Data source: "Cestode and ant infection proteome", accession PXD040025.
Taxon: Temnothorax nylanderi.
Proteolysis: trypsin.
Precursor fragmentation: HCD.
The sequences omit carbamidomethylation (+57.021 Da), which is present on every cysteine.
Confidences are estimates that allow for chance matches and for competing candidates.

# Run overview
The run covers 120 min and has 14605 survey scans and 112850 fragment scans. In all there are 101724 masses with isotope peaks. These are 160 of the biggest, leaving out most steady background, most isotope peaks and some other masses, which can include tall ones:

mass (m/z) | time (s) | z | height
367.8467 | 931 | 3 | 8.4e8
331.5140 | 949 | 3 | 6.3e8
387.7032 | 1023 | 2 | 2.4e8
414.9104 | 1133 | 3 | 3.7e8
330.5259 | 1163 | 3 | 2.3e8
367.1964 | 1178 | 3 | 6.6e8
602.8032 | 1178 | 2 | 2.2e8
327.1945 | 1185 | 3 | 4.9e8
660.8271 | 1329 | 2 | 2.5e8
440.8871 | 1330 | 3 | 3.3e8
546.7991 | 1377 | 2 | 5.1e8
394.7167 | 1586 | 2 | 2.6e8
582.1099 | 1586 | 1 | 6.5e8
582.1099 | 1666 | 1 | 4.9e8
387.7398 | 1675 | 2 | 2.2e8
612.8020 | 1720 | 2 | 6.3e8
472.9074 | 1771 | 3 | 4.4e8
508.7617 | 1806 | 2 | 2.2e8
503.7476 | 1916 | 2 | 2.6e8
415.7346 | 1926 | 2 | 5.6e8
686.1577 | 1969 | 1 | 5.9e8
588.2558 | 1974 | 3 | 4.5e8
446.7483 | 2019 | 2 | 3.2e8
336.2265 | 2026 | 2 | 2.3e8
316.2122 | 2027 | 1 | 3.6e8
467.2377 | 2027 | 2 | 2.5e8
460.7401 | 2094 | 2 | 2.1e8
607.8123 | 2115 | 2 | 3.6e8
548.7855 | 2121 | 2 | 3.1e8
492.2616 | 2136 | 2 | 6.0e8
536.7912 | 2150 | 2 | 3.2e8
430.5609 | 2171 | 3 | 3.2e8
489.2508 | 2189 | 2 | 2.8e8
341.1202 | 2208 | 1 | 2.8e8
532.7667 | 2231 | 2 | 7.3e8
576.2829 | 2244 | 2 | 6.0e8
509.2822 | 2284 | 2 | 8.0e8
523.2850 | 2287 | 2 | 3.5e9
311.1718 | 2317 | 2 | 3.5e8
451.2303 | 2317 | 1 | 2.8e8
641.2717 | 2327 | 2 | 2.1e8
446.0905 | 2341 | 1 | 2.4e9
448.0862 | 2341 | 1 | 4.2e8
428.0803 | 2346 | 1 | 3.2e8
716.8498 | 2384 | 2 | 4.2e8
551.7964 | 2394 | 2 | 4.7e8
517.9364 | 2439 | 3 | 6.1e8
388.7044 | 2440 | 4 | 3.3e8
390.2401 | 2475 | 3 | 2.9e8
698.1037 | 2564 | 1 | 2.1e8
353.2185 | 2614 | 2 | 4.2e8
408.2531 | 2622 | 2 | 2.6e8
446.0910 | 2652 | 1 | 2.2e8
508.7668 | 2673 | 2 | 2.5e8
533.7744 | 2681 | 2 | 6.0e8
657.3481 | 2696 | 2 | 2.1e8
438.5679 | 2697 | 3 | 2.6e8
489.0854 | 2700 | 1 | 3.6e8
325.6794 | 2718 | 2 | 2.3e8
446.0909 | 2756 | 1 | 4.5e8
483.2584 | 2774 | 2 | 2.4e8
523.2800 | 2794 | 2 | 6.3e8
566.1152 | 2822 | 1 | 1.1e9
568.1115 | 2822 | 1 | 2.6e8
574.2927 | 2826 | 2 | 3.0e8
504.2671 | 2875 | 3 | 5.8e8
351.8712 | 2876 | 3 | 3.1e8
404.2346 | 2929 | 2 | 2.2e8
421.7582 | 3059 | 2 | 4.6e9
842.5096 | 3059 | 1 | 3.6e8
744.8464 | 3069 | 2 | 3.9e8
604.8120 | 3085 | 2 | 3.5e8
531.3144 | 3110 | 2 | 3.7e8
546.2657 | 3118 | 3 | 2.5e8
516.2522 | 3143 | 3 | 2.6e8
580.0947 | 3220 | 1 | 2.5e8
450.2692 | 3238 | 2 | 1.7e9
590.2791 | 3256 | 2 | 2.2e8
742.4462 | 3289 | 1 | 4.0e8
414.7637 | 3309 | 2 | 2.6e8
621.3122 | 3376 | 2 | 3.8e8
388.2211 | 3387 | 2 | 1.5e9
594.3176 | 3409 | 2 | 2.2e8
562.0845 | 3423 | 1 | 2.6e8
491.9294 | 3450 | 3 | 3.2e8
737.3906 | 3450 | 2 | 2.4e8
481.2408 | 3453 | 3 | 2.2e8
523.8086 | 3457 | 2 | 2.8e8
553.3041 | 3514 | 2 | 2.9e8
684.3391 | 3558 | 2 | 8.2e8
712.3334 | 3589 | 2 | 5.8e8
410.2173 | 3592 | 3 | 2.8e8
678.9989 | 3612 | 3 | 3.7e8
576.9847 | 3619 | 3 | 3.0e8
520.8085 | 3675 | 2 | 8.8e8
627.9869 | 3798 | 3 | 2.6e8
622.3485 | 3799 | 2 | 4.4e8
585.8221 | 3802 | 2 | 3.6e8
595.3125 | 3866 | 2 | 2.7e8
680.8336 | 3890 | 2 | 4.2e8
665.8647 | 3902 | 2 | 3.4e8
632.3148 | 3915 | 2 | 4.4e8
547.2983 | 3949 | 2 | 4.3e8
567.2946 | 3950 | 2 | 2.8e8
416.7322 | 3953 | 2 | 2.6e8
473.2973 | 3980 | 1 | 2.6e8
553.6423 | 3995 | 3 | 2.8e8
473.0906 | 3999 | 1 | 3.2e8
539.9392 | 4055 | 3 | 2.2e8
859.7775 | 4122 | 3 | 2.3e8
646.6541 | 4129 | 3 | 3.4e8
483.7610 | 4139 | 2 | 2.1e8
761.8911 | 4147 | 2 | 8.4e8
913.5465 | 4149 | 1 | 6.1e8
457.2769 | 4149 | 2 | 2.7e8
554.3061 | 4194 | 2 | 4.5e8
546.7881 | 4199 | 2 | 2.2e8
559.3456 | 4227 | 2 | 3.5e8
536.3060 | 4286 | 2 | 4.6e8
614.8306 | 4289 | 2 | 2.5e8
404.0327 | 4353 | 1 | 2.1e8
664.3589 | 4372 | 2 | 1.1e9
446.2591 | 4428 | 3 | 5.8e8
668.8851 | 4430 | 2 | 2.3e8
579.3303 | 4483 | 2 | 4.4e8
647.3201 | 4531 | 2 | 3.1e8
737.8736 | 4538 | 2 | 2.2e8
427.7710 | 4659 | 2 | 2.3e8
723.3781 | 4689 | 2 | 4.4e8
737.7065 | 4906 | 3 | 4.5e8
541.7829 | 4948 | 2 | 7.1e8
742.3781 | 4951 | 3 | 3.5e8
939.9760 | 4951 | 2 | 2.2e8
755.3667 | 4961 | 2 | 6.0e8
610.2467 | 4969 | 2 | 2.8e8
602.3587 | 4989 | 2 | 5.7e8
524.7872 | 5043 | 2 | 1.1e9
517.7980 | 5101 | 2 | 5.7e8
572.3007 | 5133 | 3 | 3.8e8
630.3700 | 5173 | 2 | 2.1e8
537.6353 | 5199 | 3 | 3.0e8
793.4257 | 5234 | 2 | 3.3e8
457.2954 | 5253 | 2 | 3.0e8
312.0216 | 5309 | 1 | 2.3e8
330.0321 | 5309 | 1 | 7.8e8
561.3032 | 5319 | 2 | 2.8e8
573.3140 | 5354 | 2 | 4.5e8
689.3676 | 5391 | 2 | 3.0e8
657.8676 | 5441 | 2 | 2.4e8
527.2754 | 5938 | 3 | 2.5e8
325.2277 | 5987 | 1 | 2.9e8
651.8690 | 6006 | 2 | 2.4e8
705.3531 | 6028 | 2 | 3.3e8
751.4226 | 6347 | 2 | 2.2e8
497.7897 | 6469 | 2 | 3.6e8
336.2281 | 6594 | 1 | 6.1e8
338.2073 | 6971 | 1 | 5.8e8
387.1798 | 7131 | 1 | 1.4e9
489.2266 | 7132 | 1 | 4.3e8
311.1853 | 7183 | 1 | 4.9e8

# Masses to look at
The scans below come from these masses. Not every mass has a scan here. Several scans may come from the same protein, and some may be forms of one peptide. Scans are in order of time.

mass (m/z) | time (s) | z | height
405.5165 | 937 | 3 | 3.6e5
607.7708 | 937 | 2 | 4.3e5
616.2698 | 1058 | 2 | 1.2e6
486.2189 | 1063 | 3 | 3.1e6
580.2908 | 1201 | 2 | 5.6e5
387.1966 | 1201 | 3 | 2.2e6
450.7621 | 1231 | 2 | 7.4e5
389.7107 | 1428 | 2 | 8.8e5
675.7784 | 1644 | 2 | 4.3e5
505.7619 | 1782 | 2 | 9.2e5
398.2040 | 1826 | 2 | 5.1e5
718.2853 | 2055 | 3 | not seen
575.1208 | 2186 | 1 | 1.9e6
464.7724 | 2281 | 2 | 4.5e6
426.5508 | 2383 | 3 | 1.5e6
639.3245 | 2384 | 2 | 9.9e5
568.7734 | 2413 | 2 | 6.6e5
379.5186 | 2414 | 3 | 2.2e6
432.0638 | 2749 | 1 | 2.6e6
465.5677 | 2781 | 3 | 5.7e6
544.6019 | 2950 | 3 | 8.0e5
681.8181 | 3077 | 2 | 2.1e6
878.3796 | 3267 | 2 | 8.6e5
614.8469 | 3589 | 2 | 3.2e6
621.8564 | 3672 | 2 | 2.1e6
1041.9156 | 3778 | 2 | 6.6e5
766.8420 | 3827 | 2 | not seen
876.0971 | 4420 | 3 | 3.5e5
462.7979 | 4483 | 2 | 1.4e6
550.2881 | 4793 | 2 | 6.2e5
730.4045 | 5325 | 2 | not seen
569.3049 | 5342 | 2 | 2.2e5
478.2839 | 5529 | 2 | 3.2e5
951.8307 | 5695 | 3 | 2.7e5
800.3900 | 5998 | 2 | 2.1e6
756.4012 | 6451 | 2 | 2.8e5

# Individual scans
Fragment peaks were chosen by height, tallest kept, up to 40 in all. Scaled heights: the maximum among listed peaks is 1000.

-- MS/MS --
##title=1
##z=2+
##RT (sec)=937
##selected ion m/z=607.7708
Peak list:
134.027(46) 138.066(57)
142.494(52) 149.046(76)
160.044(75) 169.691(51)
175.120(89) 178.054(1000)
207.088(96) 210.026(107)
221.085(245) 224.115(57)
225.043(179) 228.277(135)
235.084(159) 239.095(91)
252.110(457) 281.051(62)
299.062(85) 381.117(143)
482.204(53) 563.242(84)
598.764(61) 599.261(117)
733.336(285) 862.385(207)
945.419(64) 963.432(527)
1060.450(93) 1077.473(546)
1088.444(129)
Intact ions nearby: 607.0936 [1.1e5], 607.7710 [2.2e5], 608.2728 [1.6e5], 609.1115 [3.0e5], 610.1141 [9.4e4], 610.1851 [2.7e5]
Interpreted peaks: 175.120 (y(1)+ +R), 563.242 (y(4)+ +NCN), 733.336 (y(6)+ +GI), 862.385 (y(7)+ +E), 963.432 (y(8)+ +T), 1077.473 (y(9)+ +N), 252.110 (b(2)+ +HN), 482.204 (b(4)+ +TE), 945.419 (y(8)-H2O+), 1060.450 (y(9)-NH3+), 235.084 (b(2)-NH3+), 224.115 (a(2)+), 598.764 (p-H2O++), 599.261 (p-NH3++)
Best match: HNTEGINCNR (99%)
From: Laminin subunit alpha (LOC112458083, A0A6J1Q504, Temnothorax curvispinosus)

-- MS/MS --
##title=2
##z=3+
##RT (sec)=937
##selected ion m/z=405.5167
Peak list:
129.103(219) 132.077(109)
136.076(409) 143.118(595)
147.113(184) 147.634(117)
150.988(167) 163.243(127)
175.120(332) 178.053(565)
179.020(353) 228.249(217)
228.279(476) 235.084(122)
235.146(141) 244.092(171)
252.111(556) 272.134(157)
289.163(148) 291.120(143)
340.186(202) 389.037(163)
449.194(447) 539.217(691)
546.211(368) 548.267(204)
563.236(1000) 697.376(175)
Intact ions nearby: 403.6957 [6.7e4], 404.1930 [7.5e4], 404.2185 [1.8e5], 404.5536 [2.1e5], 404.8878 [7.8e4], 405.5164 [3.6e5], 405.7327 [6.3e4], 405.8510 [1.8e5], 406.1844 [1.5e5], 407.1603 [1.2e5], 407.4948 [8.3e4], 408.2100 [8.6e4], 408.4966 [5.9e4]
Same neutral mass as scan 1, in a different charge state and at about the same time. The peaks in common include that scan's b(2)+, y(1)+ and y(4)+.
Interpreted peaks: 175.120 (y(1)+ +R), 289.163 (y(2)+ +N), 449.194 (y(3)+ +C), 563.236 (y(4)+ +N), 252.111 (b(2)+ +HN), 539.217 (b(5)+ +TEG), 272.134 (y(2)-NH3+), 546.211 (y(4)-NH3+), 235.084 (b(2)-NH3+)
Best match: HNTEGINCNR (99%)
From: Laminin subunit alpha (LOC112458083, A0A6J1Q504, Temnothorax curvispinosus)

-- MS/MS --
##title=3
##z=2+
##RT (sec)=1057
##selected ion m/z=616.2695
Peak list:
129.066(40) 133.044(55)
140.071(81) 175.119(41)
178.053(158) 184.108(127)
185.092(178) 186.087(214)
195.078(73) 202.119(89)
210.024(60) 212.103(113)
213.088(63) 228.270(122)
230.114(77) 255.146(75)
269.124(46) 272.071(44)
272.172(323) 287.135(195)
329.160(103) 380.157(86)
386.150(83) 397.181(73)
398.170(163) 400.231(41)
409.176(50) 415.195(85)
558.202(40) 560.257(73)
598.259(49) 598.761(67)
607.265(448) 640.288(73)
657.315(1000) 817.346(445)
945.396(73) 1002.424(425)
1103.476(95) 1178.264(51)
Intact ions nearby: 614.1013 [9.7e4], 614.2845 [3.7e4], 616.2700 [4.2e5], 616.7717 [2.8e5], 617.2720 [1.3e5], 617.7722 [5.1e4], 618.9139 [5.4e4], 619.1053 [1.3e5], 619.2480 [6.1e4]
Interpreted peaks: 175.119 (y(1)+ +R), 272.172 (y(2)+ +P), 400.231 (y(3)+ +Q), 560.257 (y(4)+ +C), 657.315 (y(5)+ +P), 329.160 (y(5)++), 817.346 (y(6)+ +C), 409.176 (y(6)++), 945.396 (y(7)+ +Q), 1002.424 (y(8)+ +G), 1103.476 (y(9)+ +T), 230.114 (b(2)+ +QT), 287.135 (b(3)+ +G), 415.195 (b(4)+ +Q), 255.146 (y(2)-NH3+), 640.288 (y(5)-NH3+), 212.103 (b(2)-H2O+), 213.088 (b(2)-NH3+), 269.124 (b(3)-H2O+), 397.181 (b(4)-H2O+), 398.170 (b(4)-NH3+), 558.202 (b(5)-NH3+), 202.119 (a(2)+), 607.265 (p-H2O++), 186.087 (int GQ), 386.150 (int QCP), 133.044 (immonium C(cam))
Best match: QTGQCPCQPR (99%)
From: Laminin subunit alpha (LOC112458083, A0A6J1Q504, Temnothorax curvispinosus)

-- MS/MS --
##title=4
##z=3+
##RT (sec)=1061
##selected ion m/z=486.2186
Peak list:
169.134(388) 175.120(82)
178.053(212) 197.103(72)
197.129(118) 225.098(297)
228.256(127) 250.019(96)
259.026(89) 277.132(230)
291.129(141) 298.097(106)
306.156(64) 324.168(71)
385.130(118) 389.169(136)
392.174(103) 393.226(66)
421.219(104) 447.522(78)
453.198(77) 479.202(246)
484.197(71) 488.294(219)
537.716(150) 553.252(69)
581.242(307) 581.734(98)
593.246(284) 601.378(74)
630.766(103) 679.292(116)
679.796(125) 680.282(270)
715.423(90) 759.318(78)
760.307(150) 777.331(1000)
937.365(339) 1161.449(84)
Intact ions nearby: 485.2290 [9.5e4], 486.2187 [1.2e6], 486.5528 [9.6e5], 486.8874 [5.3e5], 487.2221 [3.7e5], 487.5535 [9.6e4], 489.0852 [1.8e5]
Interpreted peaks: 175.120 (y(1)+ +R), 392.174 (y(3)+ +GC), 479.202 (y(4)+ +S), 593.246 (y(5)+ +N), 680.282 (y(6)+ +S), 777.331 (y(7)+ +P), 389.169 (y(7)++), 937.365 (y(8)+ +C), 537.716 (y(9)++ +H), 1161.449 (y(10)+ +S), 630.766 (y(11)++ +V), 679.292 (y(12)++ +P), 453.198 (y(12)+++), 197.129 (b(2)+ +VP), 759.318 (y(7)-H2O+), 760.307 (y(7)-NH3+), 169.134 (a(2)+), 197.103 (int SH-CO), 225.098 (int SH), 298.097 (int HC), 306.156 (int VSH-H2O), 324.168 (int VSH), 385.130 (int SHC), 421.219 (int PVSH), 484.197 (int VSHC), 679.796 (y(12)++ isotope)
Best match: VPVSHCPSNSGCR (99%)
From: Laminin subunit alpha (LOC112458083, A0A6J1Q504, Temnothorax curvispinosus)

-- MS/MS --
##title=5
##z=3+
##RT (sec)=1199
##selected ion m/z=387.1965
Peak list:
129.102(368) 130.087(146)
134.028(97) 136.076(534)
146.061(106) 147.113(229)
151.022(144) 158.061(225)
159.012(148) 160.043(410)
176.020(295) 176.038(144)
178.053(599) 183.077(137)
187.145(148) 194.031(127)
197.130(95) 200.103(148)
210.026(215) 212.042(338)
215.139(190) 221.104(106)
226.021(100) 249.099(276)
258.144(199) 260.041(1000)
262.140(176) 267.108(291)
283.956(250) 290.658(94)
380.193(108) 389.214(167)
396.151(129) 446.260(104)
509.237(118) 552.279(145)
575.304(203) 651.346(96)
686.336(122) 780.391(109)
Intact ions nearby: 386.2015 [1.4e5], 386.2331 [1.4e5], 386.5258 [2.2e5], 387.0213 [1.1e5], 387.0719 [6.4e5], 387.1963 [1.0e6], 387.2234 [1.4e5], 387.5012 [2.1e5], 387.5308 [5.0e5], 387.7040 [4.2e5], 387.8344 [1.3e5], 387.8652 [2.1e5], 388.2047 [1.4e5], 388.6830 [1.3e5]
Interpreted peaks: 147.113 (y(1)+ +K), 389.214 (y(3)+ +NQ), 552.279 (y(4)+ +Y), 651.346 (y(5)+ +V), 780.391 (y(6)+ +E), 380.193 (b(3)+ +LEH), 509.237 (b(4)+ +E), 129.102 (y(1)-H2O+), 130.087 (y(1)-NH3+), 258.144 (y(2)-NH3+), 215.139 (a(2)+), 396.151 (int EHE), 136.076 (immonium Y)
Best match: LEHEVYNQK (99%)
From: Laminin subunit alpha (LOC112458083, A0A6J1Q504, Temnothorax curvispinosus)

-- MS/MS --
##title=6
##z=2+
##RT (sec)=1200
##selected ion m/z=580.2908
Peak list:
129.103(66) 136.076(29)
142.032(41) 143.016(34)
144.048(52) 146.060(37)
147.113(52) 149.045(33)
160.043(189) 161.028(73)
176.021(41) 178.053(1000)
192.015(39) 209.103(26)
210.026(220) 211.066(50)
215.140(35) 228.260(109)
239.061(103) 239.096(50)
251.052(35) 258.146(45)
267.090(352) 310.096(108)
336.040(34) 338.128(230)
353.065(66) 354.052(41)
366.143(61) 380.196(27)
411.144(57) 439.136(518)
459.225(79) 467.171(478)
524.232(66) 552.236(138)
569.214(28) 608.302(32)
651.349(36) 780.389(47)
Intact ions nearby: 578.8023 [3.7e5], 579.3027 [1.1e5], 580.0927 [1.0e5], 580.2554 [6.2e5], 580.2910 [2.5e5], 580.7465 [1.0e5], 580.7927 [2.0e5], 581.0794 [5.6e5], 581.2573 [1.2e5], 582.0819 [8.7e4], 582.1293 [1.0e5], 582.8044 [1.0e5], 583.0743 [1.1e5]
Same neutral mass as scan 5, in a different charge state and at about the same time. Recurring here: scan 5's b(3)+, y(1)+, y(5)+ and y(6)+.
Interpreted peaks: 147.113 (y(1)+ +K), 651.349 (y(5)+), 780.389 (y(6)+ +E), 459.225 (y(7)++ +H), 380.196 (b(3)+ +LEH), 608.302 (b(5)+ +EV), 129.103 (y(1)-H2O+), 258.146 (y(2)-NH3+), 215.140 (a(2)+), 136.076 (immonium Y)
Best match: LEHEVYNQK (90%)
From: Laminin subunit alpha (LOC112458083, A0A6J1Q504, Temnothorax curvispinosus)

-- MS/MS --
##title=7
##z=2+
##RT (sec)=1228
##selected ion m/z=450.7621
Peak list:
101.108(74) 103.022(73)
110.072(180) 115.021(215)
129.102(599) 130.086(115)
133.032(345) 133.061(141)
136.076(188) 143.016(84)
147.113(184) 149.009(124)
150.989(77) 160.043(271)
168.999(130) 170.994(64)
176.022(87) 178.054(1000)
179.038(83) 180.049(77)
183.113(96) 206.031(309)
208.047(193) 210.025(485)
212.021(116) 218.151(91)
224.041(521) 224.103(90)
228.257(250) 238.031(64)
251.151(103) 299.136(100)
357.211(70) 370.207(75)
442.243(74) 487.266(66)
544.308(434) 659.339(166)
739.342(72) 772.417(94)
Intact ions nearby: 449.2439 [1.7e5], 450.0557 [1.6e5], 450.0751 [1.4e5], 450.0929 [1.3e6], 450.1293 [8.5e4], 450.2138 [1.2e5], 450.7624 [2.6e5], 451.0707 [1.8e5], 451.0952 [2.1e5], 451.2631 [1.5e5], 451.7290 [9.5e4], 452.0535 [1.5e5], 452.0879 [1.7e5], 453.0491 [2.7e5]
Interpreted peaks: 147.113 (y(1)+ +K), 544.308 (y(5)+), 659.339 (y(6)+ +D), 772.417 (y(7)+ +L), 357.211 (b(3)+ +KLD), 129.102 (y(1)-H2O+), 130.086 (y(1)-NH3+), 101.108 (a(1)+), 442.243 (p-NH3++)
Best match: KLDPSNVK (80%) / another sequence or form (20%)
From: Proteasome subunit alpha type (LOC112465713, A0A6J1R4R5, Temnothorax curvispinosus), if the peptide is right

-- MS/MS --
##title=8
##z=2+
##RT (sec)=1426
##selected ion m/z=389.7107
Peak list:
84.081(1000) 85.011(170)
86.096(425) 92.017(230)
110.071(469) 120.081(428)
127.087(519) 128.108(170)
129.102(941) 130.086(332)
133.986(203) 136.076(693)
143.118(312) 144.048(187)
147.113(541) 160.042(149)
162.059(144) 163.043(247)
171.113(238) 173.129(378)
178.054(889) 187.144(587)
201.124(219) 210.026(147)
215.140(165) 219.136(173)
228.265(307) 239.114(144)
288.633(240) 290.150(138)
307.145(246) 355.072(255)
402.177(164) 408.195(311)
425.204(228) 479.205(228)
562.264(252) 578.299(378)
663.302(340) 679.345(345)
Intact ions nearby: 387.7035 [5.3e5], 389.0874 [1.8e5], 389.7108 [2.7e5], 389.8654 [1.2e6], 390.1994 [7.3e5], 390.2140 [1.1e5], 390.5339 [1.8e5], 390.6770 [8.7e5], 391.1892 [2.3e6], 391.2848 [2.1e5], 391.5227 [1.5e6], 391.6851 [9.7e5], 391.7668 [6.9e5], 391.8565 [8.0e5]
Interpreted peaks: 147.113 (y(1)+ +K), 307.145 (y(2)+ +C), 408.195 (y(3)+ +T), 578.299 (y(5)+ +GL), 679.345 (y(6)+ +T), 201.124 (b(2)+ +VT), 129.102 (y(1)-H2O+), 130.086 (y(1)-NH3+), 173.129 (a(2)+), 84.081 (immonium K-NH3), 86.096 (immonium L/I)
Best match: VTGLTCK (99%)
From: Laminin subunit alpha (LOC112458083, A0A6J1Q504, Temnothorax curvispinosus)

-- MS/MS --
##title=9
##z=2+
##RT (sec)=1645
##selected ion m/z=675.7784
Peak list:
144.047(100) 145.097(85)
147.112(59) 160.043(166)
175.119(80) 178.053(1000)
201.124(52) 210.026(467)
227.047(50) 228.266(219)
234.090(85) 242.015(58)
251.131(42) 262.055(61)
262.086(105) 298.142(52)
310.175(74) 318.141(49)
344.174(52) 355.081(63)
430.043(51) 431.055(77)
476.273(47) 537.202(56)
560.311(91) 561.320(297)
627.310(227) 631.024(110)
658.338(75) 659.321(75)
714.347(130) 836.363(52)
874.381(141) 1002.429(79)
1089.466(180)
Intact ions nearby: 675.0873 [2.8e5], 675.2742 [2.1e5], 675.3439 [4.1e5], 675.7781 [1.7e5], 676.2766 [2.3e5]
Interpreted peaks: 147.112 (y(1)+ +K), 310.175 (y(2)+ +Y), 627.310 (y(5)+ +PGY), 714.347 (y(6)+ +S), 874.381 (y(7)+ +C), 1002.429 (y(8)+ +Q), 1089.466 (y(9)+ +S), 262.086 (b(2)+ +TC), 234.090 (a(2)+)
Best match: TCSQCSPGYYK (99%)
From: Laminin subunit alpha (LOC112458083, A0A6J1Q504, Temnothorax curvispinosus)

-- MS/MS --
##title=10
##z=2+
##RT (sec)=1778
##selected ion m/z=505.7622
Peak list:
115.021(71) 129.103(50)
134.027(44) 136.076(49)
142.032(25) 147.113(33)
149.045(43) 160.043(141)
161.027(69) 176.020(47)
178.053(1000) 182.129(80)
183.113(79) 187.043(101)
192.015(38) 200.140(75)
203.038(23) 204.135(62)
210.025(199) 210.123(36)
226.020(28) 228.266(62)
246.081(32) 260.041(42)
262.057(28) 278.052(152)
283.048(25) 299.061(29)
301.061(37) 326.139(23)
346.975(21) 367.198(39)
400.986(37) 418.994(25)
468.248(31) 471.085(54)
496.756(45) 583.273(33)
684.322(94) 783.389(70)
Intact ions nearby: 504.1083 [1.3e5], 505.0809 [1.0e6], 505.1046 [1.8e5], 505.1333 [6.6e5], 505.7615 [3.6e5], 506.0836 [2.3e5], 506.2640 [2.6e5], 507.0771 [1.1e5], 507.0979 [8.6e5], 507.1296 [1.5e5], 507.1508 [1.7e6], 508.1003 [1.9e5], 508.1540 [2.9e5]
Interpreted peaks: 147.113 (y(1)+ +K), 204.135 (y(2)+ +G), 367.198 (y(3)+ +Y), 468.248 (y(4)+ +T), 583.273 (y(5)+ +D), 684.322 (y(6)+ +T), 783.389 (y(7)+ +V), 129.103 (y(1)-H2O+), 210.123 (b(2)-H2O+), 200.140 (a(2)+), 496.756 (p-H2O++), 136.076 (immonium Y)
Best match: QVVTDTYGK (99%)
From: Laminin subunit alpha (LOC112458083, A0A6J1Q504, Temnothorax curvispinosus)

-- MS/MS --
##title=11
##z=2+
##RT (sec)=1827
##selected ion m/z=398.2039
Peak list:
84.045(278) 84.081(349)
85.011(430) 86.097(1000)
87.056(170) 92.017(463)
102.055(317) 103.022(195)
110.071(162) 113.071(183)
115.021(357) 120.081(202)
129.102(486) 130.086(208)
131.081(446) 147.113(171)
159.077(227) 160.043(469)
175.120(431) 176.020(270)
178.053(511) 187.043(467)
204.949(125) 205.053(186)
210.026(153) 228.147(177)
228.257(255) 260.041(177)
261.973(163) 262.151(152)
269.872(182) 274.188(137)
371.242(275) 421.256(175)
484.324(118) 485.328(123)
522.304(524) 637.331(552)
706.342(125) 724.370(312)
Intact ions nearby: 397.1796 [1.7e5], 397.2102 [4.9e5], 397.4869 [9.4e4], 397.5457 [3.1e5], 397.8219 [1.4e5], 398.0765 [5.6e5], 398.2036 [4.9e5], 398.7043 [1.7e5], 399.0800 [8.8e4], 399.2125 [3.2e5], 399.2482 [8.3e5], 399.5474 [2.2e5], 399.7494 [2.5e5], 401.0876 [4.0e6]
Interpreted peaks: 175.120 (y(1)+ +R), 274.188 (y(2)+ +V), 421.256 (y(3)+ +F), 522.304 (y(4)+ +T), 637.331 (y(5)+ +D), 724.370 (y(6)+ +S), 159.077 (b(2)+ +AS), 131.081 (a(2)+), 120.081 (immonium F)
Best match: ASDTFVR (99%)
From: Electron transfer flavoprotein subunit alpha (LOC112460816, A0A6J1QLP1, Temnothorax curvispinosus)

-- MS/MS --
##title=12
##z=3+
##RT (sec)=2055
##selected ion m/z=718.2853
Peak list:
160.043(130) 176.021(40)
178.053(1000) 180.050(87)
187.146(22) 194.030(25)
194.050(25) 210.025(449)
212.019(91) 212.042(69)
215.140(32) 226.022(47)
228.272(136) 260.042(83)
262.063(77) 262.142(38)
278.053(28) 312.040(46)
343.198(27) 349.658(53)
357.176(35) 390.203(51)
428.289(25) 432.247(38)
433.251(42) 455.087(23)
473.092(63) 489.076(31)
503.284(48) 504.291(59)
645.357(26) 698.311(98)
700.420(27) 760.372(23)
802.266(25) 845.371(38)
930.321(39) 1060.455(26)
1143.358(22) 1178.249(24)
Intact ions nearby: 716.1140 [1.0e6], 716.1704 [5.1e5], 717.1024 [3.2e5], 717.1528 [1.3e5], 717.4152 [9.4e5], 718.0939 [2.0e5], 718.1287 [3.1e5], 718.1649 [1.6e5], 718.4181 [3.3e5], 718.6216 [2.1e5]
Interpreted peaks: 698.311 (y(5)+), 349.658 (y(5)++), 845.371 (y(6)+ +F), 1060.455 (y(8)+ +SQ), 802.266 (b(6)+), 930.321 (b(8)+ +AG)
Best match: HCDTCQAGYSQFPHCER (90%)
From: Laminin subunit alpha (LOC112458083, A0A6J1Q504, Temnothorax curvispinosus)

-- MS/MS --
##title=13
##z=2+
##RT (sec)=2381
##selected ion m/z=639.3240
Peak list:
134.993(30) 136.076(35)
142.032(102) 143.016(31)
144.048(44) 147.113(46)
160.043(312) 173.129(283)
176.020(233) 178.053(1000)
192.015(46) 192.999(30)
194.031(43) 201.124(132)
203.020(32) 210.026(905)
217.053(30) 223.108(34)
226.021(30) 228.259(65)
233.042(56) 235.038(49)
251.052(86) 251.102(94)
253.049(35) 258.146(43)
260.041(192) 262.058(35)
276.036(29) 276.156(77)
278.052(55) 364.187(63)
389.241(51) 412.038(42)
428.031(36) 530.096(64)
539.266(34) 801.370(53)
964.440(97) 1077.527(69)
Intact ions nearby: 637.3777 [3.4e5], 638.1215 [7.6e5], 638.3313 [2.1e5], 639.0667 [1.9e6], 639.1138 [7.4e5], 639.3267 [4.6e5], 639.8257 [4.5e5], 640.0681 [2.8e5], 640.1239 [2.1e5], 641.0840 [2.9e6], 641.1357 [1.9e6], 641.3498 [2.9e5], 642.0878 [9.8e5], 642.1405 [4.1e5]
Interpreted peaks: 147.113 (y(1)+ +K), 801.370 (y(7)+), 964.440 (y(8)+ +Y), 1077.527 (y(9)+ +L), 539.266 (y(9)++), 201.124 (b(2)+ +SI), 173.129 (a(2)+), 136.076 (immonium Y)
Best match: SILYDEHSVSK (90%)
From: Proteasome subunit alpha type (LOC112465713, A0A6J1R4R5, Temnothorax curvispinosus)

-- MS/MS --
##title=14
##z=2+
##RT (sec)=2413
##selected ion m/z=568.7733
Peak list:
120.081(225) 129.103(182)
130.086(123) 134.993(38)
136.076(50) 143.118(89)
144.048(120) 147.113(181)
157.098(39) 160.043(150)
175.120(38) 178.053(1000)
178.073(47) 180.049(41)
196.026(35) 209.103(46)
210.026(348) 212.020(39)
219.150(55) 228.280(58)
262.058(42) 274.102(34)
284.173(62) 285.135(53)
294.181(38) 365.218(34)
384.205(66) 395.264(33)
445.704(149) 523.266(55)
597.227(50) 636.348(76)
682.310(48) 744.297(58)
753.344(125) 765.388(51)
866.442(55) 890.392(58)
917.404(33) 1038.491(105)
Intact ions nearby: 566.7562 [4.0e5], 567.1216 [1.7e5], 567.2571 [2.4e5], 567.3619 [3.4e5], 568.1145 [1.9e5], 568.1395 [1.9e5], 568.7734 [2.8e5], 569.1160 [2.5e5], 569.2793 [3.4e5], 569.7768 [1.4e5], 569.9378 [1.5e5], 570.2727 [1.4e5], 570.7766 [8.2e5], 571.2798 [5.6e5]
Interpreted peaks: 147.113 (y(1)+ +K), 294.181 (y(2)+ +F), 365.218 (y(3)+ +A), 682.310 (y(6)+ +DSD), 753.344 (y(7)+ +A), 890.392 (y(8)+ +H), 445.704 (y(8)++), 384.205 (b(3)+ +VFH), 129.103 (y(1)-H2O+), 130.086 (y(1)-NH3+), 219.150 (a(2)+), 274.102 (int ADS), 120.081 (immonium F)
Best match: VFHADSDAFK (99%)
From: Electron transfer flavoprotein subunit alpha (LOC112460816, A0A6J1QLP1, Temnothorax curvispinosus)

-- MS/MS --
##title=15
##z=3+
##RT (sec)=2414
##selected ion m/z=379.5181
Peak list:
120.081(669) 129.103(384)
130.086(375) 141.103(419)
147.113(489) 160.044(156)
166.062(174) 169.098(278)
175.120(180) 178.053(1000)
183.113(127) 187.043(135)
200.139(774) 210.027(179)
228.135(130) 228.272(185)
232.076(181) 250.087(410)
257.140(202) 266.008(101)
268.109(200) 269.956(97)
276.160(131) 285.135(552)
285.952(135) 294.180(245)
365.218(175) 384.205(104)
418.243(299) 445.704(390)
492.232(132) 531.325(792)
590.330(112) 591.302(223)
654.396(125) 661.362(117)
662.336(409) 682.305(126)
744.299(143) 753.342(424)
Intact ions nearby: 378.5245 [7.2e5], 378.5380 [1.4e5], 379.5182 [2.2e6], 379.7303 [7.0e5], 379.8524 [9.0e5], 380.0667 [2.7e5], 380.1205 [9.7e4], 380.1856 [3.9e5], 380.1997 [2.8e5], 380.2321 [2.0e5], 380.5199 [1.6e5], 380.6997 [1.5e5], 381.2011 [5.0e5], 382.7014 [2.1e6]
The same neutral mass as scan 14, at another charge and at about the same time. The peaks in common include that scan's b(3)+, y(1)+, y(2)+, y(3)+, y(6)+, y(7)+ and y(8)++.
Interpreted peaks: 147.113 (y(1)+ +K), 294.180 (y(2)+ +F), 365.218 (y(3)+ +A), 183.113 (y(3)++), 682.305 (y(6)+ +DSD), 753.342 (y(7)+ +A), 445.704 (y(8)++ +H), 384.205 (b(3)+ +VFH), 129.103 (y(1)-H2O+), 130.086 (y(1)-NH3+), 120.081 (immonium F)
Best match: VFHADSDAFK (99%)
From: Electron transfer flavoprotein subunit alpha (LOC112460816, A0A6J1QLP1, Temnothorax curvispinosus)

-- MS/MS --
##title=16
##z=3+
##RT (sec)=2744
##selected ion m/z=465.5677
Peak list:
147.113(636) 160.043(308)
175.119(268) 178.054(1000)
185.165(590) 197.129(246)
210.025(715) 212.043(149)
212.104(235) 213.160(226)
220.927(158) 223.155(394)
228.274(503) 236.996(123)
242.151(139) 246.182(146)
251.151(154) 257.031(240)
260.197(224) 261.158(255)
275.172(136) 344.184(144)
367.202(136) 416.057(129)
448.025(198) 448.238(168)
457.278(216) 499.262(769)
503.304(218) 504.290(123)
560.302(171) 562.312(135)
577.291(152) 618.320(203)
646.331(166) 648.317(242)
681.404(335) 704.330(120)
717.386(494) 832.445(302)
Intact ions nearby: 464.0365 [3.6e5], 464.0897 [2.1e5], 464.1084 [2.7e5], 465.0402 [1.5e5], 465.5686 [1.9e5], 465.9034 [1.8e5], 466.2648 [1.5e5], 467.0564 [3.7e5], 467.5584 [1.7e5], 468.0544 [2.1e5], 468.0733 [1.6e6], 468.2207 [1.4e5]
Interpreted peaks: 147.113 (y(1)+ +K), 246.182 (y(2)+ +V), 448.238 (y(4)+ +DS), 577.291 (y(5)+ +E), 648.317 (y(6)+ +A), 499.262 (b(4)+), 646.331 (b(5)+ +F), 367.202 (b(3)-NH3+)
Best match: RNIDFTAEDSVK (90%)
From: Laminin subunit alpha (LOC112458083, A0A6J1Q504, Temnothorax curvispinosus)

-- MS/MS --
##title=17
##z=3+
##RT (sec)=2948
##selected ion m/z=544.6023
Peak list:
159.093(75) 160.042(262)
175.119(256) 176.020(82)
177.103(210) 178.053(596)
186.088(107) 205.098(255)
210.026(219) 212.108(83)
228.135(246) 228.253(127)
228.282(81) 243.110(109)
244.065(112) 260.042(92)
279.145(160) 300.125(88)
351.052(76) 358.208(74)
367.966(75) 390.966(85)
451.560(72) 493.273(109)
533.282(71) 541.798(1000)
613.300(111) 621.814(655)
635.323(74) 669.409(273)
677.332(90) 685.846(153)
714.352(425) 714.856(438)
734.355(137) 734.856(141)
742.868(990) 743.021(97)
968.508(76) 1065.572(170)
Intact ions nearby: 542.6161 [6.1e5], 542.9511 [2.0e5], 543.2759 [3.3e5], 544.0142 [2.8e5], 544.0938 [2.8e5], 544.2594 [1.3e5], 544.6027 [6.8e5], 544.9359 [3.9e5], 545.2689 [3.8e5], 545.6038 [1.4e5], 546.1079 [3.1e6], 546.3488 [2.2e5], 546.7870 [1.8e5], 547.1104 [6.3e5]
Interpreted peaks: 175.119 (y(1)+ +R), 669.409 (y(6)+), 493.273 (y(8)++ +CR), 541.798 (y(9)++ +P), 621.814 (y(10)++ +C), 685.846 (y(11)++ +Q), 714.352 (y(12)++ +G), 742.868 (y(13)++ +G), 205.098 (b(2)+ +FG), 968.508 (y(8)-NH3+), 1065.572 (y(9)-NH3+), 533.282 (y(9)-NH3++), 613.300 (y(10)-NH3++), 677.332 (y(11)-NH3++), 734.355 (y(13)-NH3++), 177.103 (a(2)+), 186.088 (int GQ), 228.135 (int NI), 243.110 (int GGQ), 714.856 (y(12)++ isotope), 734.856 (y(13)-NH3++ isotope)
Best match: FGGQCPCRPNIIGR (99%)
From: Laminin subunit alpha (LOC112458083, A0A6J1Q504, Temnothorax curvispinosus)

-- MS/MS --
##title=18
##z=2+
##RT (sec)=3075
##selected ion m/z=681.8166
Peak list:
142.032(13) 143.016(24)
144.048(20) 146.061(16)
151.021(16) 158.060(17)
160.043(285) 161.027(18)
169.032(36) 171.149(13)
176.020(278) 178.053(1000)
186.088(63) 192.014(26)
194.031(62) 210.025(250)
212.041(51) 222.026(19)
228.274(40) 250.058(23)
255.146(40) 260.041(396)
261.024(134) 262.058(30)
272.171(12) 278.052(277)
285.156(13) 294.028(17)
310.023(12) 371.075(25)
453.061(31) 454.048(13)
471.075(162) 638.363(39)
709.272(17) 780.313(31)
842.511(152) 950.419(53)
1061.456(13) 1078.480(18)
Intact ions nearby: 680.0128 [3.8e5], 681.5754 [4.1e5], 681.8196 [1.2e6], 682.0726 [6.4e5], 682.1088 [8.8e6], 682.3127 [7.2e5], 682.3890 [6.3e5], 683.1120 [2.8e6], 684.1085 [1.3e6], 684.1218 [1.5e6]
Interpreted peaks: 709.272 (y(5)+), 780.313 (y(6)+ +A), 950.419 (y(8)+ +GL), 1078.480 (y(9)+ +Q), 186.088 (b(2)+ +AN), 285.156 (b(3)+ +V), 1061.456 (y(9)-NH3+)
Best match: ANVQGLACDVCR (90%)
From: Laminin subunit alpha (LOC112458083, A0A6J1Q504, Temnothorax curvispinosus)

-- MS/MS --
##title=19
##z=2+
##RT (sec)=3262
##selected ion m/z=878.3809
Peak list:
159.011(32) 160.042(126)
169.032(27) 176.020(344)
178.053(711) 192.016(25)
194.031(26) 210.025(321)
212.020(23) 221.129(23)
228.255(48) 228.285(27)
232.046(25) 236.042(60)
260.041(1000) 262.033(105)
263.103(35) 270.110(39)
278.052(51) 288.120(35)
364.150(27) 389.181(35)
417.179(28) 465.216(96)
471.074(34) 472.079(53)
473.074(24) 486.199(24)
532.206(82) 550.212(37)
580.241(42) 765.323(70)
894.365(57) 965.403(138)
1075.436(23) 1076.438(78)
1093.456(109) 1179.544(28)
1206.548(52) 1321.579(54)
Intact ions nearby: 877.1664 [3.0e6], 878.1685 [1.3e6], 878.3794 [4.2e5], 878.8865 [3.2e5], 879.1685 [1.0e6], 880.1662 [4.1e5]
Interpreted peaks: 465.216 (y(4)+), 580.241 (y(5)+ +D), 765.323 (y(7)+ +NA), 894.365 (y(8)+ +E), 965.403 (y(9)+ +A), 1093.456 (y(10)+ +Q), 1206.548 (y(11)+ +I), 1321.579 (y(12)+ +D), 288.120 (b(3)+ +EGT), 550.212 (b(5)+ +FD), 1076.438 (y(10)-NH3+), 270.110 (b(3)-H2O+), 417.179 (b(4)-H2O+), 532.206 (b(5)-H2O+), 364.150 (int TFD)
Best match: EGTFDIQAENADGCTK (99%)
From: Laminin subunit alpha (LOC112458083, A0A6J1Q504, Temnothorax curvispinosus)

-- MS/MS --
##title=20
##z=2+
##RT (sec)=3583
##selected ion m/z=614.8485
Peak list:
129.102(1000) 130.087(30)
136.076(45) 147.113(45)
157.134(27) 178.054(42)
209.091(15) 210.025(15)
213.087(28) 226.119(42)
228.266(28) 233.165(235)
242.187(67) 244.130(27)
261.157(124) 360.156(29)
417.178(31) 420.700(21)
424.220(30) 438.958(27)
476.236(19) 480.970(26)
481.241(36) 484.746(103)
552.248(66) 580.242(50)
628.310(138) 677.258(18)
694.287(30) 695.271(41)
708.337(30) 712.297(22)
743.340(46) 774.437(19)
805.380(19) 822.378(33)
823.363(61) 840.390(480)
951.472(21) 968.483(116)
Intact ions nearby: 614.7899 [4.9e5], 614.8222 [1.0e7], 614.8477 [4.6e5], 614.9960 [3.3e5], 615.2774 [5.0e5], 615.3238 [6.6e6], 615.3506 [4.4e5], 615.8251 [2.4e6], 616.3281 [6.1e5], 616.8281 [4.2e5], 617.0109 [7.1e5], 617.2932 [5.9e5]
Interpreted peaks: 147.113 (y(1)+ +K), 261.157 (y(2)+ +N), 774.437 (y(7)+), 129.102 (y(1)-H2O+), 130.087 (y(1)-NH3+), 244.130 (y(2)-NH3+), 157.134 (a(2)+)
Best match: ALNGVVLATENK (55%) / RTSFTDFILK picked at isotope +1 (5%) / another sequence or form (40%)
The fragments do not clearly separate these candidates.
From: Proteasome subunit alpha type (LOC112465713, A0A6J1R4R5, Temnothorax curvispinosus), if the peptide is right
Probable second peptide in the scan: FLKPDFGYNK (2+, m/z 614.82): 424.220 (y(3)+), 481.241 (y(4)+), 628.310 (y(5)+), 743.340 (y(6)+), 840.390 (y(7)+), 968.483 (b(8)+)

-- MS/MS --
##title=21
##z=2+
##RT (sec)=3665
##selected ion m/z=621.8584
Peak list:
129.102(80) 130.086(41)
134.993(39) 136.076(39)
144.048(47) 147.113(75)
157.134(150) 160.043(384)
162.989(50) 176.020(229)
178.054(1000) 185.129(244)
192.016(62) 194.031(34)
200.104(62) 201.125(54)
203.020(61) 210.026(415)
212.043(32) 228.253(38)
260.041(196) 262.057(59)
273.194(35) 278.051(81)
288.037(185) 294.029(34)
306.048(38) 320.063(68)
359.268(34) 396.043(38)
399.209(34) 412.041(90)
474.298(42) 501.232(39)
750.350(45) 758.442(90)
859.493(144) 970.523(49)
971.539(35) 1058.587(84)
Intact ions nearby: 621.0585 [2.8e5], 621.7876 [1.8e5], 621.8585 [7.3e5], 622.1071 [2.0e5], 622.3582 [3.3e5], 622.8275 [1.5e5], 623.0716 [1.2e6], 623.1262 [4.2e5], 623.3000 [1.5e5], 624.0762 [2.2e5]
Interpreted peaks: 147.113 (y(1)+ +K), 359.268 (y(3)+ +IV), 474.298 (y(4)+ +D), 758.442 (y(7)+ +GNL), 859.493 (y(8)+ +T), 1058.587 (y(10)+ +AQ), 185.129 (b(2)+ +IA), 129.102 (y(1)-H2O+), 130.086 (y(1)-NH3+), 970.523 (y(9)-NH3+), 157.134 (a(2)+)
Best match: IAAQTGNLDIVK (99%)
From: Laminin subunit alpha (LOC112458083, A0A6J1Q504, Temnothorax curvispinosus)

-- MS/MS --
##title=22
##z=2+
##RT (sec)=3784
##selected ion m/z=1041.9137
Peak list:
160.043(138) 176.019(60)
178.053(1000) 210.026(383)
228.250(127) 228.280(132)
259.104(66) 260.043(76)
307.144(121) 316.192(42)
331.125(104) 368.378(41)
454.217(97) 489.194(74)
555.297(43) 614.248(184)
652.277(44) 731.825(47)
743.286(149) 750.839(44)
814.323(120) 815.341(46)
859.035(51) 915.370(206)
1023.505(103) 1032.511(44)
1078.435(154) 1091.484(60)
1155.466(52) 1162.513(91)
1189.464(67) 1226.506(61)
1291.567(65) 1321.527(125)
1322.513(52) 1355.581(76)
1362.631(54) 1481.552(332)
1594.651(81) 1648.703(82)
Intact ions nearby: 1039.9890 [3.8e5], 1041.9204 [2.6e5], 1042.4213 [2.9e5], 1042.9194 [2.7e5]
Interpreted peaks: 307.144 (y(2)+ +CK), 454.217 (y(3)+ +F), 614.248 (y(4)+ +C), 743.286 (y(5)+ +E), 814.323 (y(6)+ +A), 915.370 (y(7)+ +T), 1078.435 (y(8)+ +Y), 1321.527 (y(10)+ +DQ), 1481.552 (y(11)+ +C), 1594.651 (y(12)+ +I), 489.194 (b(5)+), 1189.464 (y(9)-NH3+), 331.125 (int TND)
Best match: GTTNDICDQYTAECFCK (99%)
From: Laminin subunit alpha (LOC112458083, A0A6J1Q504, Temnothorax curvispinosus)

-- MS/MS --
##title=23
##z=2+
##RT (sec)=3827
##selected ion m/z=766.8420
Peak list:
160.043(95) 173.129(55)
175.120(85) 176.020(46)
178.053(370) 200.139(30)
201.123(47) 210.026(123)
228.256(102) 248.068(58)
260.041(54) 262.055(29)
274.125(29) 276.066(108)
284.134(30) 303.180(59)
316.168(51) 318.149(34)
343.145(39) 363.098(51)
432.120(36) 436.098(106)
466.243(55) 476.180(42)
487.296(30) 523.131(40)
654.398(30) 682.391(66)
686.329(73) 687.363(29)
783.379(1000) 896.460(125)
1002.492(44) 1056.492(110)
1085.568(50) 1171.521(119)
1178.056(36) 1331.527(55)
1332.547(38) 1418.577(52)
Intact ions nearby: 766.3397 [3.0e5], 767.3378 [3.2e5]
Interpreted peaks: 175.120 (y(1)+ +R), 303.180 (y(3)+ +GA), 466.243 (y(4)+ +Y), 686.329 (y(6)+ +GY), 783.379 (y(7)+ +P), 896.460 (y(8)+ +L), 1056.492 (y(9)+ +C), 1171.521 (y(10)+ +D), 1331.527 (y(11)+ +C), 1418.577 (y(12)+ +S), 201.123 (b(2)+ +IS), 476.180 (b(4)+ +CD), 343.145 (b(3)-H2O+), 173.129 (a(2)+), 248.068 (int SC), 276.066 (int CD), 363.098 (int SCD), 436.098 (int CDC), 523.131 (int SCDC)
Best match: ISCDCLPGYYGAR picked at isotope +1 (99%)
From: Laminin subunit alpha (LOC112458083, A0A6J1Q504, Temnothorax curvispinosus)

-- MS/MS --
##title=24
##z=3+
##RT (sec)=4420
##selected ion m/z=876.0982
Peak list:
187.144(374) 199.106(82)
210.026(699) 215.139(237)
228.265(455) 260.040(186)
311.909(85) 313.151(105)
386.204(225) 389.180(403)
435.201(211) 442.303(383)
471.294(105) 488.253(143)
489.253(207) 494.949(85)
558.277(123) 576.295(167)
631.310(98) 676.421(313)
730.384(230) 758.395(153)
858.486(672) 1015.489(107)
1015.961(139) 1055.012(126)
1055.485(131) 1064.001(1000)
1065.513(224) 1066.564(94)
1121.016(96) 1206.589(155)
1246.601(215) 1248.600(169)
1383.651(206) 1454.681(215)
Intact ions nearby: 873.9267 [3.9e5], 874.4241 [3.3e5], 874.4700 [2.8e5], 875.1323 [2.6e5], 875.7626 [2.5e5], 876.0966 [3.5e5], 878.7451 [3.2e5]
Interpreted peaks: 1246.601 (y(11)+), 1383.651 (y(12)+ +H), 1454.681 (y(13)+ +A), 1015.489 (y(19)++), 1064.001 (y(20)++ +P), 215.139 (b(2)+ +TL), 386.204 (b(4)+ +GN), 1055.012 (b(21)++), 1055.485 (b(11)-NH3+), 187.144 (a(2)+), 313.151 (int PSQ)
Best match: TLGNIPSQSSSVAHDAMNQAVNVER picked at isotope +1 (90%)
From: a variant or close relative of Laminin subunit alpha (LOC112458083, A0A6J1Q504, Temnothorax curvispinosus)

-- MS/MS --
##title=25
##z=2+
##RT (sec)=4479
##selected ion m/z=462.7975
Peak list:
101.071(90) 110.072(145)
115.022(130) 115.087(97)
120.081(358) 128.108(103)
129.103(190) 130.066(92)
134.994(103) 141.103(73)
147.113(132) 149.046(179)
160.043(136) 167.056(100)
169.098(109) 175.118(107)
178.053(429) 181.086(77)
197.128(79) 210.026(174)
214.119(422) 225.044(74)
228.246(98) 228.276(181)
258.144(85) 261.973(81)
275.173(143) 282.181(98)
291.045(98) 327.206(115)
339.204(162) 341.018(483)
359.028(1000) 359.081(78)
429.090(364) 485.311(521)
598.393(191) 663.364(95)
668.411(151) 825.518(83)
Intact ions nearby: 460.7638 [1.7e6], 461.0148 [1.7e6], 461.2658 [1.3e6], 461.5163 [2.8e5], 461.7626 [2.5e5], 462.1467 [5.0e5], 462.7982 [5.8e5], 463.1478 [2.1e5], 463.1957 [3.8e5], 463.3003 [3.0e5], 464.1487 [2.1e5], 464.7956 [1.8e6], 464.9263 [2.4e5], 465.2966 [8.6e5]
Interpreted peaks: 147.113 (y(1)+ +K), 275.173 (y(2)+ +Q), 485.311 (y(4)+ +PL), 598.393 (y(5)+ +L), 825.518 (y(7)+ +NL), 214.119 (b(2)+ +VN), 327.206 (b(3)+ +L), 129.103 (y(1)-H2O+), 258.144 (y(2)-NH3+), 339.204 (int PLQ), 101.071 (immonium Q)
Best match: VNLLPLQK (99%)
From: Laminin subunit alpha (LOC112458083, A0A6J1Q504, Temnothorax curvispinosus)

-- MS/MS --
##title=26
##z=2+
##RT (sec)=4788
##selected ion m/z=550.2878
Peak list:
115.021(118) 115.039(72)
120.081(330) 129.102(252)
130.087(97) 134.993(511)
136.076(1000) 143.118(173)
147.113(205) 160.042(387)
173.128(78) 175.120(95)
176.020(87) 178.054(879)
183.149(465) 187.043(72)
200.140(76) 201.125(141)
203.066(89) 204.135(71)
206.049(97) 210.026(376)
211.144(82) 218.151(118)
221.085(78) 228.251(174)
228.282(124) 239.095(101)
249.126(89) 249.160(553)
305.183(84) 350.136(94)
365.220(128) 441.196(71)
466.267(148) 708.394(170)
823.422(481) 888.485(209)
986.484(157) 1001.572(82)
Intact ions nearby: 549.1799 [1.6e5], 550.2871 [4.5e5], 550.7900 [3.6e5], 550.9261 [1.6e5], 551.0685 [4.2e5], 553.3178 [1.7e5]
Interpreted peaks: 147.113 (y(1)+ +K), 218.151 (y(2)+ +A), 365.220 (y(3)+ +F), 466.267 (y(4)+ +T), 708.394 (y(6)+ +LE), 823.422 (y(7)+ +D), 986.484 (y(8)+ +Y), 129.102 (y(1)-H2O+), 130.087 (y(1)-NH3+), 200.140 (y(2)-H2O+), 201.125 (y(2)-NH3+), 249.160 (a(2)+), 249.126 (int TF), 120.081 (immonium F), 136.076 (immonium Y)
Best match: LYDLETFAK (99%)
From: Cytochrome b5-related protein-like (LOC112468436, A0A6J1RF49, Temnothorax curvispinosus)

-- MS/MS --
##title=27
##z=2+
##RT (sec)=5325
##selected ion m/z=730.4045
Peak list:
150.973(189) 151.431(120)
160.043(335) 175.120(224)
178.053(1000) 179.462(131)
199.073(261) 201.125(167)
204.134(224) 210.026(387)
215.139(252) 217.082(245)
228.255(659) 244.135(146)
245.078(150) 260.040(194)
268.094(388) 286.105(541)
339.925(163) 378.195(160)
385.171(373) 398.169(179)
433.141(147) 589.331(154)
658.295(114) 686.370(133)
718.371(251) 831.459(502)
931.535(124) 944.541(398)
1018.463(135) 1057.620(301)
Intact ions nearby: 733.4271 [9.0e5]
Interpreted peaks: 204.134 (y(2)+ +GK), 589.331 (y(6)+), 718.371 (y(7)+ +E), 831.459 (y(8)+ +I), 944.541 (y(9)+ +L), 1057.620 (y(10)+ +L), 217.082 (b(2)+ +DT), 199.073 (b(2)-H2O+), 286.105 (b(3)-H2O+), 385.171 (b(4)-H2O+)
Best match: DTSVLLIEANTVGK (99%)
From: Laminin subunit alpha (LOC112458083, A0A6J1Q504, Temnothorax curvispinosus)

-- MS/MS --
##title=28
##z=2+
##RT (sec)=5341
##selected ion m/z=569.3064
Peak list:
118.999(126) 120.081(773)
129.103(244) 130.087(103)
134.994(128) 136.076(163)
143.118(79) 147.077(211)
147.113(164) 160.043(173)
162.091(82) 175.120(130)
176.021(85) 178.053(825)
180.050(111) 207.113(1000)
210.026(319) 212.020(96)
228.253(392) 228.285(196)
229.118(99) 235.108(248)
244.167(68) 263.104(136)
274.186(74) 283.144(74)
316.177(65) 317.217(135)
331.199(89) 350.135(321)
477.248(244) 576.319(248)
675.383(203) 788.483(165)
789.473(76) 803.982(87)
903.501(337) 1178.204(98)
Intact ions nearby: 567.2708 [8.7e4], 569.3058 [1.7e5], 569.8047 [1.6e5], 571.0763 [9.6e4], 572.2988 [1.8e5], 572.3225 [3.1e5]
Interpreted peaks: 147.113 (y(1)+ +K), 317.217 (y(3)+ +GL), 477.248 (y(4)+ +C), 576.319 (y(5)+ +V), 675.383 (y(6)+ +V), 903.501 (y(8)+ +DL), 235.108 (b(2)+ +SF), 350.135 (b(3)+ +D), 129.103 (y(1)-H2O+), 130.087 (y(1)-NH3+), 207.113 (a(2)+), 229.118 (int DL), 263.104 (int FD), 120.081 (immonium F)
Best match: SFDLVVCGLK (90%)
From: Pheromone-binding protein Gp-9 (LOC112456898, A0A6J1Q023, Temnothorax curvispinosus)

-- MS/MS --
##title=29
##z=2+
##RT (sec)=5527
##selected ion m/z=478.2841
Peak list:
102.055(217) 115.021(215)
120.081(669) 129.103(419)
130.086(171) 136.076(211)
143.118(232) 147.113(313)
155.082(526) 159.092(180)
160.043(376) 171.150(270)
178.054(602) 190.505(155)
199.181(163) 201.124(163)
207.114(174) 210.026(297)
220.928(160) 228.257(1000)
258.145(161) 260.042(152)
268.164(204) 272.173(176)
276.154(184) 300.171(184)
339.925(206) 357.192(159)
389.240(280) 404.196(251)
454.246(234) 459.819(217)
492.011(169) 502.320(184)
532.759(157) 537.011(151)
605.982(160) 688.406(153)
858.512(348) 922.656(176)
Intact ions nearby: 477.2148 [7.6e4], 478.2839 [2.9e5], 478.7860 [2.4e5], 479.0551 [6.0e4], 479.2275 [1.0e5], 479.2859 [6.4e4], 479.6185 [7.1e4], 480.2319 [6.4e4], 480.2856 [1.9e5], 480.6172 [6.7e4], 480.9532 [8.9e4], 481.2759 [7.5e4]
Interpreted peaks: 147.113 (y(1)+ +K), 276.154 (y(2)+ +E), 389.240 (y(3)+ +L), 502.320 (y(4)+ +I), 688.406 (y(5)+ +W), 858.512 (y(7)+ +GL), 155.082 (b(2)+ +PG), 268.164 (b(3)+ +L), 454.246 (b(4)+ +W), 129.103 (y(1)-H2O+), 130.086 (y(1)-NH3+), 258.145 (y(2)-H2O+), 357.192 (int GLW), 102.055 (immonium E), 159.092 (immonium W)
Best match: PGLWILEK (99%)
From: Laminin subunit alpha (LOC112458083, A0A6J1Q504, Temnothorax curvispinosus)

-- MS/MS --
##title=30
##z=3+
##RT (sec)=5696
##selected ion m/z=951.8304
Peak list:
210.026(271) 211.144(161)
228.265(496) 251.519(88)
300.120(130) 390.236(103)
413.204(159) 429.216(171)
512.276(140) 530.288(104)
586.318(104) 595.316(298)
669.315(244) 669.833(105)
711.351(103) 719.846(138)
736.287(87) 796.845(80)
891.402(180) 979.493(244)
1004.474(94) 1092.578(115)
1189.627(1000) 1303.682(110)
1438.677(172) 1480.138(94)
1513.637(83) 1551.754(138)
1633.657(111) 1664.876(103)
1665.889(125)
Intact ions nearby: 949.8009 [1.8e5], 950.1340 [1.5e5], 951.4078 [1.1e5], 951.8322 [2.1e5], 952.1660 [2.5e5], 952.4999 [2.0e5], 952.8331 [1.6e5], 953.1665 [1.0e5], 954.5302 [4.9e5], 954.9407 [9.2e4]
Interpreted peaks: 390.236 (y(4)+), 979.493 (y(9)+), 1092.578 (y(10)+ +L), 1189.627 (y(11)+ +P), 595.316 (y(11)++), 530.288 (b(5)+), 669.315 (b(12)++), 1438.677 (b(13)+ +T), 719.846 (b(13)++), 1551.754 (b(14)+ +L), 1664.876 (b(15)+ +L), 586.318 (y(11)-H2O++), 300.120 (b(3)-H2O+), 413.204 (b(4)-H2O+), 512.276 (b(5)-H2O+), 211.144 (int LP), 1665.889 (b(15)+ isotope)
Best match: ESTLVIAEHNNETLLPLTCNTLTAAK (90%)
From: Electron transfer flavoprotein subunit alpha (LOC112460816, A0A6J1QLP1, Temnothorax curvispinosus)

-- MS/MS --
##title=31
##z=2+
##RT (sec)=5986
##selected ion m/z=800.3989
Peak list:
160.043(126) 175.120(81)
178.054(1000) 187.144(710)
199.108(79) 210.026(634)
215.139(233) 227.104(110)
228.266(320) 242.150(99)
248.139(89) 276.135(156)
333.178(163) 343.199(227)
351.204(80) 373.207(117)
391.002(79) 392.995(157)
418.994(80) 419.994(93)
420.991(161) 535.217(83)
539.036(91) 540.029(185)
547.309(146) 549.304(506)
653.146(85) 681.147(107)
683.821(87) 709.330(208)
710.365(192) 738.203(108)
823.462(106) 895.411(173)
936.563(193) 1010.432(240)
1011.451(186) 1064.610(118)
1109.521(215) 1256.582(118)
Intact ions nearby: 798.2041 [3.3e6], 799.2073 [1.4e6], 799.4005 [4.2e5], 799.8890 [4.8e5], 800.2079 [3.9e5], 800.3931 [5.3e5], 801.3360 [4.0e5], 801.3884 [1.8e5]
Interpreted peaks: 333.178 (y(3)+ +ADK), 547.309 (y(5)+ +TL), 710.365 (y(6)+ +Y), 823.462 (y(7)+ +L), 1064.610 (y(9)+ +QL)
Best match: SGEN(deam)FQLLYTLADK (60%) / SGENFQ(deam)LLYTLADK (15%) / SGENFQLLYTLADK picked at isotope +1 (5%) / another sequence or form (20%)
From: Electron transfer flavoprotein subunit alpha (LOC112460816, A0A6J1QLP1, Temnothorax curvispinosus), if the peptide is right

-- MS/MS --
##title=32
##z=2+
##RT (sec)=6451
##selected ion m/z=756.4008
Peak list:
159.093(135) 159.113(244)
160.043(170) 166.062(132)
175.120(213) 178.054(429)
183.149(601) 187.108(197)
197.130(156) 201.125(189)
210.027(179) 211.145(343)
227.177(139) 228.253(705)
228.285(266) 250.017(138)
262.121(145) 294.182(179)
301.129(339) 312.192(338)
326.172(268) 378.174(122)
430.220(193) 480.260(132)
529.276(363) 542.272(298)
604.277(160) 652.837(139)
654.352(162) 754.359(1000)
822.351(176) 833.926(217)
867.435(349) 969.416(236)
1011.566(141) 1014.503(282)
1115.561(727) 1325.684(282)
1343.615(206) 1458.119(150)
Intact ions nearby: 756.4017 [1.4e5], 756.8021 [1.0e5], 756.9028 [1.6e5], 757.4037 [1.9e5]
Interpreted peaks: 175.120 (y(1)+ +R), 542.272 (y(4)+ +GFY), 754.359 (y(6)+ +PD), 867.435 (y(7)+ +L), 1014.503 (y(8)+ +F), 1115.561 (y(9)+ +T), 1325.684 (y(11)+ +PL), 187.108 (b(2)+ +SV), 159.113 (a(2)+), 294.182 (int PLT-H2O), 312.192 (int PLT), 326.172 (int LPD)
Best match: SVPLTFLPDGFYR (99%)
From: Cytochrome b5-related protein-like (LOC112468436, A0A6J1RF49, Temnothorax curvispinosus)

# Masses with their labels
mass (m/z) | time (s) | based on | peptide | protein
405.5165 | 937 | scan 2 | HNTEGINCNR | Laminin subunit alpha (A0A6J1Q504)
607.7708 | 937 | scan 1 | HNTEGINCNR | Laminin subunit alpha (A0A6J1Q504)
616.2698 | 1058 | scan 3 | QTGQCPCQPR | Laminin subunit alpha (A0A6J1Q504)
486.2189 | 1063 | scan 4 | VPVSHCPSNSGCR | Laminin subunit alpha (A0A6J1Q504)
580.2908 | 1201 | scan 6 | LEHEVYNQK | Laminin subunit alpha (A0A6J1Q504)
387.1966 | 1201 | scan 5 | LEHEVYNQK | Laminin subunit alpha (A0A6J1Q504)
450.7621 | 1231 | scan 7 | KLDPSNVK (uncertain) | Proteasome subunit alpha type (A0A6J1R4R5), if the peptide is right
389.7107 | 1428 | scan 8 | VTGLTCK | Laminin subunit alpha (A0A6J1Q504)
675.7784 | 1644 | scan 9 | TCSQCSPGYYK | Laminin subunit alpha (A0A6J1Q504)
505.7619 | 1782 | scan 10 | QVVTDTYGK | Laminin subunit alpha (A0A6J1Q504)
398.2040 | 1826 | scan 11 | ASDTFVR | Electron transfer flavoprotein subunit alpha (A0A6J1QLP1)
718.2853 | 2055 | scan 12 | HCDTCQAGYSQFPHCER | Laminin subunit alpha (A0A6J1Q504)
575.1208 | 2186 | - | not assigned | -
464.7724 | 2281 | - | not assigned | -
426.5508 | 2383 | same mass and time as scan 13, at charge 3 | SILYDEHSVSK | Proteasome subunit alpha type (A0A6J1R4R5)
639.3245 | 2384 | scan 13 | SILYDEHSVSK | Proteasome subunit alpha type (A0A6J1R4R5)
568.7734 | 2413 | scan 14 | VFHADSDAFK | Electron transfer flavoprotein subunit alpha (A0A6J1QLP1)
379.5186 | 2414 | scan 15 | VFHADSDAFK | Electron transfer flavoprotein subunit alpha (A0A6J1QLP1)
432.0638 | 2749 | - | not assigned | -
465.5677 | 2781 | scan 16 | RNIDFTAEDSVK | Laminin subunit alpha (A0A6J1Q504)
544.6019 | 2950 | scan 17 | FGGQCPCRPNIIGR | Laminin subunit alpha (A0A6J1Q504)
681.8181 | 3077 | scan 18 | ANVQGLACDVCR | Laminin subunit alpha (A0A6J1Q504)
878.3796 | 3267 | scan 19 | EGTFDIQAENADGCTK | Laminin subunit alpha (A0A6J1Q504)
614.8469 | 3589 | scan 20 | ALNGVVLATENK (uncertain) | Proteasome subunit alpha type (A0A6J1R4R5), if the peptide is right
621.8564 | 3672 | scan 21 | IAAQTGNLDIVK | Laminin subunit alpha (A0A6J1Q504)
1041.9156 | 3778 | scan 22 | GTTNDICDQYTAECFCK | Laminin subunit alpha (A0A6J1Q504)
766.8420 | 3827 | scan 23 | ISCDCLPGYYGAR picked at isotope +1 | Laminin subunit alpha (A0A6J1Q504)
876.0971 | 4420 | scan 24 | TLGNIPSQSSSVAHDAMNQAVNVER picked at isotope +1 | a variant or close relative of Laminin subunit alpha (A0A6J1Q504)
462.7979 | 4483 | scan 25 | VNLLPLQK | Laminin subunit alpha (A0A6J1Q504)
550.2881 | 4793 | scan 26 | LYDLETFAK | Cytochrome b5-related protein-like (A0A6J1RF49)
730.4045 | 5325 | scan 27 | DTSVLLIEANTVGK | Laminin subunit alpha (A0A6J1Q504)
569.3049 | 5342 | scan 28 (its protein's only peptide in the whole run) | SFDLVVCGLK | Pheromone-binding protein Gp-9 (A0A6J1Q023) (rests on one peptide)
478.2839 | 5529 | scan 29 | PGLWILEK | Laminin subunit alpha (A0A6J1Q504)
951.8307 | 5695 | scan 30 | ESTLVIAEHNNETLLPLTCNTLTAAK | Electron transfer flavoprotein subunit alpha (A0A6J1QLP1)
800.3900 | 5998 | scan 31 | SGEN(deam)FQLLYTLADK (uncertain) | Electron transfer flavoprotein subunit alpha (A0A6J1QLP1), if the peptide is right
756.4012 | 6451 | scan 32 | SVPLTFLPDGFYR | Cytochrome b5-related protein-like (A0A6J1RF49)

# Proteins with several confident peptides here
- Scans 1, 2, 3, 4, 5, 6, 8, 9, 10, 12, 16, 17, 18, 19, 21, 22, 23, 24, 25, 27 and 29: 19 peptides of Laminin subunit alpha (LOC112458083, A0A6J1Q504, Temnothorax curvispinosus) or of its close relatives.
- Scans 11, 14, 15 and 30: 3 peptides of Electron transfer flavoprotein subunit alpha (LOC112460816, A0A6J1QLP1, Temnothorax curvispinosus). These scans cover residues 22-47, 78-87 and 142-148 of its 333 residues. Scan 31 may belong here too.
- Scans 26 and 32: 2 peptides of Cytochrome b5-related protein-like (LOC112468436, A0A6J1RF49, Temnothorax curvispinosus). These scans cover residues 46-54 and 101-113 of its 426 residues.